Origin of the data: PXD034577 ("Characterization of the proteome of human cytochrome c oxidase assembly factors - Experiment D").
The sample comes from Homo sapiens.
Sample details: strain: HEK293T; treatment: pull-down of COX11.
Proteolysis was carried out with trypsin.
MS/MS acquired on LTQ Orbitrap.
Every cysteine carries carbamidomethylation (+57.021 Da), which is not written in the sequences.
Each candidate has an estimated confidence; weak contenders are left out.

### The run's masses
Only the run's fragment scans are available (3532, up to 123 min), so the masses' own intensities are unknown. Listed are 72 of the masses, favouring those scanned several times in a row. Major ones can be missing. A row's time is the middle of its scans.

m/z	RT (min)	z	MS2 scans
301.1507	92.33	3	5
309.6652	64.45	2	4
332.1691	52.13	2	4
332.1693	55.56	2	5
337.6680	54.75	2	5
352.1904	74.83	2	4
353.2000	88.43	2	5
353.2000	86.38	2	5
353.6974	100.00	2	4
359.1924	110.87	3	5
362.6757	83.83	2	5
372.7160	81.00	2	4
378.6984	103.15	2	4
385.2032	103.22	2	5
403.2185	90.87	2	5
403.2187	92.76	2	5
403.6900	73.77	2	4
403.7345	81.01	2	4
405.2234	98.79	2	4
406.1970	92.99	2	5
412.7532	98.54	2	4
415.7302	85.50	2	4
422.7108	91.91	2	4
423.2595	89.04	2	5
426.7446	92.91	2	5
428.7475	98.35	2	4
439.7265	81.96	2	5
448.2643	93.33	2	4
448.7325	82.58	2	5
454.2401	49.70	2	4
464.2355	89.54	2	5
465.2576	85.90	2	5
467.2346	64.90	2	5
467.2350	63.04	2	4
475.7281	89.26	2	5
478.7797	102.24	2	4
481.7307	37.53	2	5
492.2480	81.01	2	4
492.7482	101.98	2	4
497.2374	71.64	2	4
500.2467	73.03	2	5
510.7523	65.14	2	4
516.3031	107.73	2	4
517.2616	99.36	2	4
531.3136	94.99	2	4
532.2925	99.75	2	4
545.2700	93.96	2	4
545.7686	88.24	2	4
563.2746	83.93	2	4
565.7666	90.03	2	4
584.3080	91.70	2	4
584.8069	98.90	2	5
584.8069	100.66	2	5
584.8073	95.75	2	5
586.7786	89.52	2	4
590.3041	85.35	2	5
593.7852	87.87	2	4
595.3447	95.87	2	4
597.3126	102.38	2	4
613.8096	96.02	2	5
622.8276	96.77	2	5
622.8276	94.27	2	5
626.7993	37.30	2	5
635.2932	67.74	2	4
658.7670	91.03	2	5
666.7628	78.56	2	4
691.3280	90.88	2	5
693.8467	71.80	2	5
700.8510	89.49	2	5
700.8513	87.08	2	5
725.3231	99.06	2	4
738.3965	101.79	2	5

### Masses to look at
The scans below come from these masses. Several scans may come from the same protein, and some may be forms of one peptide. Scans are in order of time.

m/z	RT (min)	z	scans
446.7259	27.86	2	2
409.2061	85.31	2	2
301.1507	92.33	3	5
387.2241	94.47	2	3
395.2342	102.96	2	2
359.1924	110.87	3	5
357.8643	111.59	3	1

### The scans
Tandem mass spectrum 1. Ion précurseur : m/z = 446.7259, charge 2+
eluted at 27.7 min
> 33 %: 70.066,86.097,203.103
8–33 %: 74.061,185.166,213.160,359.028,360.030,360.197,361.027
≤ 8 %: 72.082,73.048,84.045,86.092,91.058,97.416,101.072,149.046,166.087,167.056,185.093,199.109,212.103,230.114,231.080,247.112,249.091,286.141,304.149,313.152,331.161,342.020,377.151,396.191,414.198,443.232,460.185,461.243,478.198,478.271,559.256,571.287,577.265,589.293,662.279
Ranking:
  IVM(ox)TQTPS	95%
Fragment annotation: 70.07 [imm P], 72.08 [imm V], 74.06 [imm T], 84.05 [imm Q-NH3], 86.10 [imm L/I], 101.07 [imm Q], 185.09 [y2-H2O+], 185.17 [a2+], 199.11 [internal TP], 203.10 [y2+], 212.10 [internal TQ-H2O], 213.16 [b2+], 230.11 [internal TQ], 231.08 [internal M(ox)T-H2O], 247.11 [internal VM(ox)], 249.09 [internal M(ox)T], 286.14 [y3-H2O+], 304.15 [y3+], 313.15 [internal TQT-H2O], 331.16 [internal TQT], 360.20 [b3+], 377.15 [internal M(ox)TQ], 414.20 [y4-H2O+], 443.23 [b4-H2O+], 461.24 [b4+], 478.20 [internal M(ox)TQT], 571.29 [b5-H2O+], 662.28 [y6-H2O+]

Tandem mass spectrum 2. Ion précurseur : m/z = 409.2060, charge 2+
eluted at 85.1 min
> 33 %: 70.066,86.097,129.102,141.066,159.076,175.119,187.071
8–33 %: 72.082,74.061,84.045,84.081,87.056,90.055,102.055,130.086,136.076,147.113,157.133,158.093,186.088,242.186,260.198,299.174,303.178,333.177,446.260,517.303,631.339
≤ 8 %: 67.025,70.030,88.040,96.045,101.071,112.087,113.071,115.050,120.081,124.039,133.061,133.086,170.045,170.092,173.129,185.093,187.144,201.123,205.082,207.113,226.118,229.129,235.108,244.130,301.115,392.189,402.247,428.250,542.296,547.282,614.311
Ranking:
  GENALKDA	99%
Protein: Keratin, type II cytoskeletal 1 (KRT1, P04264) (or a close relative), a common contaminant
Fragment annotation: 84.05 [imm E-H2O], 84.08 [imm K-NH3], 86.10 [imm L/I], 87.06 [imm N], 88.04 [imm D], 90.06 [y1+], 102.06 [imm E], 159.08 [a2+], 187.07 [b2+], 205.08 [y2+], 299.17 [internal NAL], 301.12 [b3+], 333.18 [y3+], 428.25 [y4-H2O+], 446.26 [y4+], 517.30 [y5+], 614.31 [y6-NH3+], 631.34 [y6+]

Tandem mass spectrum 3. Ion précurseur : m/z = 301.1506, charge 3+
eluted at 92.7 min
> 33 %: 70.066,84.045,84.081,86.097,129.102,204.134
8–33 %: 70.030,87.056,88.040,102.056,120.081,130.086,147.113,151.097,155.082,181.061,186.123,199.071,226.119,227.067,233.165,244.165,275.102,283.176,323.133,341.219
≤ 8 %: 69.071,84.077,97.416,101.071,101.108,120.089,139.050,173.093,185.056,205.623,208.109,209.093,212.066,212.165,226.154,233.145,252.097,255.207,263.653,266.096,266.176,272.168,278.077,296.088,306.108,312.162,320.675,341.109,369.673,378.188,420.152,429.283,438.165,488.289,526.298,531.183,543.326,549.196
Ranking:
  EDNNKPGK	99%
Protein: Immunoglobulin G-binding protein A (spa, P38507, Staphylococcus aureus), a common contaminant
Fragment annotation: 70.07 [imm P], 84.05 [imm E-H2O], 84.08 [imm K-NH3], 87.06 [imm N], 88.04 [imm D], 101.11 [imm K], 102.06 [a1+], 129.10 [y1-H2O+], 130.09 [y1-NH3+], 147.11 [y1+], 151.10 [y3++], 186.12 [y2-H2O+], 204.13 [y2+], 227.07 [b2-H2O+], 263.65 [y5-NH3++], 272.17 [y5++], 283.18 [y3-H2O+], 320.68 [y6-NH3++], 341.11 [b3-H2O+], 378.19 [y7-NH3++], 429.28 [y4+], 526.30 [y5-NH3+], 543.33 [y5+]

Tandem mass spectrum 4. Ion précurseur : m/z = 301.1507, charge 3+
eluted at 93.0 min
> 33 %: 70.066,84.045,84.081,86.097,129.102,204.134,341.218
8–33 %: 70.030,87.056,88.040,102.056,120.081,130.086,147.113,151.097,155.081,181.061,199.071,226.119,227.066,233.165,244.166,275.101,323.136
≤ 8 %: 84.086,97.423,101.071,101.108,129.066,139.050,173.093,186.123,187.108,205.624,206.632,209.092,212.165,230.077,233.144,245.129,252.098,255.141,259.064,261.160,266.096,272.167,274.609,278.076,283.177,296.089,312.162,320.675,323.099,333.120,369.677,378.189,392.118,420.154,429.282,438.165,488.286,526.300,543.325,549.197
Same precursor as scan 3 and at about the same time. The peaks in common include that scan's y1+, y2+, y3++, y4+, y5+ and y5++.
Ranking:
  EDNNKPGK	99%
Protein: Immunoglobulin G-binding protein A (spa, P38507, Staphylococcus aureus), a common contaminant
Fragment annotation: 70.07 [imm P], 84.05 [imm E-H2O], 84.08 [imm K-NH3], 87.06 [imm N], 88.04 [imm D], 101.11 [imm K], 102.06 [a1+], 129.10 [y1-H2O+], 130.09 [y1-NH3+], 147.11 [y1+], 151.10 [y3++], 186.12 [y2-H2O+], 187.11 [y2-NH3+], 204.13 [y2+], 206.63 [y4-NH3++], 227.07 [b2-H2O+], 272.17 [y5++], 283.18 [y3-H2O+], 320.68 [y6-NH3++], 378.19 [y7-NH3++], 429.28 [y4+], 526.30 [y5-NH3+], 543.33 [y5+]

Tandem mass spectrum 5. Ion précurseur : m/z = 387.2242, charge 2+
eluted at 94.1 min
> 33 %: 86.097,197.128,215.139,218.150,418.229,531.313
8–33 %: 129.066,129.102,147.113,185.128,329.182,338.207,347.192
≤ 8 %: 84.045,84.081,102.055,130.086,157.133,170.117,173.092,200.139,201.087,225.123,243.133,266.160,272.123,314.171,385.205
Ranking:
  EILAEAK	99%
Protein: Immunoglobulin G-binding protein A (spa, P38507, Staphylococcus aureus) (or a close relative), a common contaminant
Fragment annotation: 84.05 [imm E-H2O], 84.08 [imm K-NH3], 86.10 [imm L/I], 102.06 [a1+], 129.10 [y1-H2O+], 130.09 [y1-NH3+], 147.11 [y1+], 157.13 [internal LA-CO], 173.09 [internal AE-CO], 185.13 [internal LA], 200.14 [y2-H2O+], 201.09 [internal AE], 215.14 [a2+], 218.15 [y2+], 225.12 [b2-H2O+], 243.13 [b2+], 266.16 [y5++], 272.12 [internal AEA], 314.17 [internal LAE], 329.18 [y3-H2O+], 338.21 [b3-H2O+], 347.19 [y3+], 385.21 [internal LAEA], 418.23 [y4+], 531.31 [y5+]

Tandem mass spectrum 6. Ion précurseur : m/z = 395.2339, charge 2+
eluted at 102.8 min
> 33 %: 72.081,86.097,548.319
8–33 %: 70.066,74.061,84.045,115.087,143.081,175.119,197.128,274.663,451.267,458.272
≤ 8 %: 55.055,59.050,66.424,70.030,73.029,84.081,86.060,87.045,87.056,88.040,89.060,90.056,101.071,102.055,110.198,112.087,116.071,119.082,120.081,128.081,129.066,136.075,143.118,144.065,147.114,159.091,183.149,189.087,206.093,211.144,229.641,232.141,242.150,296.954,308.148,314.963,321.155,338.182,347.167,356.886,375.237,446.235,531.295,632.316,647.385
Ranking:
  AAVPLYR	98%
Protein: Cytochrome c oxidase assembly protein COX11, mitochondrial (COX11, Q9Y6N1)
Fragment annotation: 70.07 [imm P], 72.08 [imm V], 86.10 [imm L/I], 112.09 [imm R-NH3], 115.09 [a2+], 136.08 [imm Y], 143.08 [b2+], 175.12 [y1+], 183.15 [internal PL-CO], 197.13 [internal VP], 211.14 [internal PL], 242.15 [b3+], 274.66 [y4++], 321.16 [y2-NH3+], 338.18 [y2+], 451.27 [y3+], 531.30 [y4-NH3+], 548.32 [y4+], 647.39 [y5+]

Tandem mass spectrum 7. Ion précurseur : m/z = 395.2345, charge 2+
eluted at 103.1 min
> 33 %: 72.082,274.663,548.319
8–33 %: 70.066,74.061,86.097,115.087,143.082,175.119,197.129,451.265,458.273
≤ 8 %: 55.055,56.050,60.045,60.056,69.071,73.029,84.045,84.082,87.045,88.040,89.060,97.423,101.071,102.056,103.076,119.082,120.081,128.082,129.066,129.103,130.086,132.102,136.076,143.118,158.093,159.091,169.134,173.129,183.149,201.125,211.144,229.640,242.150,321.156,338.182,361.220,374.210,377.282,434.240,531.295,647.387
The same precursor as scan 6 and at about the same time. Recurring here: scan 6's b2+, b3+, y1+, y2+, y3+, y4+, y4++ and y5+.
Ranking:
  AAVPLYR	98%
Protein: Cytochrome c oxidase assembly protein COX11, mitochondrial (COX11, Q9Y6N1)
Fragment annotation: 70.07 [imm P], 72.08 [imm V], 86.10 [imm L/I], 115.09 [a2+], 136.08 [imm Y], 143.08 [b2+], 158.09 [y1-NH3+], 169.13 [internal VP-CO], 175.12 [y1+], 183.15 [internal PL-CO], 197.13 [internal VP], 211.14 [internal PL], 242.15 [b3+], 274.66 [y4++], 321.16 [y2-NH3+], 338.18 [y2+], 374.21 [internal PLY], 434.24 [y3-NH3+], 451.27 [y3+], 531.30 [y4-NH3+], 548.32 [y4+], 647.39 [y5+]

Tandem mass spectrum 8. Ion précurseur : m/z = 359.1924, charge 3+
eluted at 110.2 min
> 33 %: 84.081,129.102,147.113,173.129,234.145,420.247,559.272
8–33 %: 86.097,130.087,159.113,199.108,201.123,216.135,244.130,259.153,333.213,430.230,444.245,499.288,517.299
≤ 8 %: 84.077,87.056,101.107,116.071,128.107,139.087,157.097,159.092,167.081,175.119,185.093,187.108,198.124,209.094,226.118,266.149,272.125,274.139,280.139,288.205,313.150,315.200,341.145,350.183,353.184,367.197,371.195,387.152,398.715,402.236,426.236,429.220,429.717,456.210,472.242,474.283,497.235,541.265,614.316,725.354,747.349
Ranking:
  SLKDDPSVSK	99%
Protein: Immunoglobulin G-binding protein A (spa, P38507, Staphylococcus aureus), a common contaminant
Fragment annotation: 84.08 [imm K-NH3], 86.10 [imm L/I], 101.11 [imm K], 129.10 [y1-H2O+], 130.09 [y1-NH3+], 147.11 [y1+], 157.10 [internal PS-CO], 159.11 [internal SV-CO], 167.08 [internal PS-H2O], 173.13 [a2+], 185.09 [internal PS], 187.11 [internal SV], 201.12 [b2+], 216.14 [y2-H2O+], 234.15 [y2+], 244.13 [internal KD], 259.15 [y5++], 274.14 [internal SVS], 280.14 [b5++], 315.20 [y3-H2O+], 333.21 [y3+], 371.20 [internal PSVS], 402.24 [y4-H2O+], 420.25 [y4+], 426.24 [b4-H2O+], 429.22 [y8-H2O++], 429.72 [y8-NH3++], 444.25 [b4+], 456.21 [internal KDDP], 472.24 [internal LKDD], 499.29 [y5-H2O+], 517.30 [y5+], 541.27 [b5-H2O+], 559.27 [b5+], 614.32 [y6-H2O+], 747.35 [y7+]

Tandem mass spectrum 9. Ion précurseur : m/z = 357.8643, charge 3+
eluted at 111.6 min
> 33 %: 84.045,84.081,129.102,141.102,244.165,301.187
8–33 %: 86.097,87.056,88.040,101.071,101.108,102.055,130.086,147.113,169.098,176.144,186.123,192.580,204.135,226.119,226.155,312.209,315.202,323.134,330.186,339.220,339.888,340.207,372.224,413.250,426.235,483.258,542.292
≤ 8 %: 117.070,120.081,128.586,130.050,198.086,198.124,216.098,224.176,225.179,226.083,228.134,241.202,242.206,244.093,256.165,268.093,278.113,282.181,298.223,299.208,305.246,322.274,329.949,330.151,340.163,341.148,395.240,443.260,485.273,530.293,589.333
Ranking:
  KGIENSQAPK	99%
Protein: Inhibitor of Bruton tyrosine kinase (IBTK, Q9P2D0)
Fragment annotation: 84.05 [imm E-H2O], 84.08 [imm K-NH3], 86.10 [imm L/I], 87.06 [imm N], 101.07 [imm Q], 101.11 [a1+], 102.06 [imm E], 129.10 [y1-H2O+], 130.09 [y1-NH3+], 141.10 [b3-H2O++], 147.11 [y1+], 169.10 [b2-NH3+], 186.12 [b2+], 226.16 [y2-H2O+], 244.17 [y2+], 282.18 [b3-NH3+], 299.21 [b3+], 315.20 [y3+], 426.24 [y4-NH3+], 443.26 [y4+], 530.29 [y5+], 542.29 [b5+]

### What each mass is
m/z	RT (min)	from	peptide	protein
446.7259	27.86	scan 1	IVM(ox)TQTPS	-
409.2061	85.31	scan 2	GENALKDA	KRT1 (or a close relative), a contaminant
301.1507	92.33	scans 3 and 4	EDNNKPGK	spa of Staphylococcus aureus, a contaminant
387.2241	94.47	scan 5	EILAEAK	spa of Staphylococcus aureus (or a close relative), a contaminant
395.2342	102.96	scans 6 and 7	AAVPLYR	COX11
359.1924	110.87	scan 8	SLKDDPSVSK	spa of Staphylococcus aureus, a contaminant
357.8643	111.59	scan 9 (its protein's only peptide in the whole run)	KGIENSQAPK	IBTK (rests on one peptide)

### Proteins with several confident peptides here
- Scans 3, 4, 5 and 8: 3 peptides of Immunoglobulin G-binding protein A (spa, P38507, Staphylococcus aureus), a common contaminant. These scans cover residues 302-318 and 329-336 of its 508 residues. 1 of the peptides could also come from a close relative.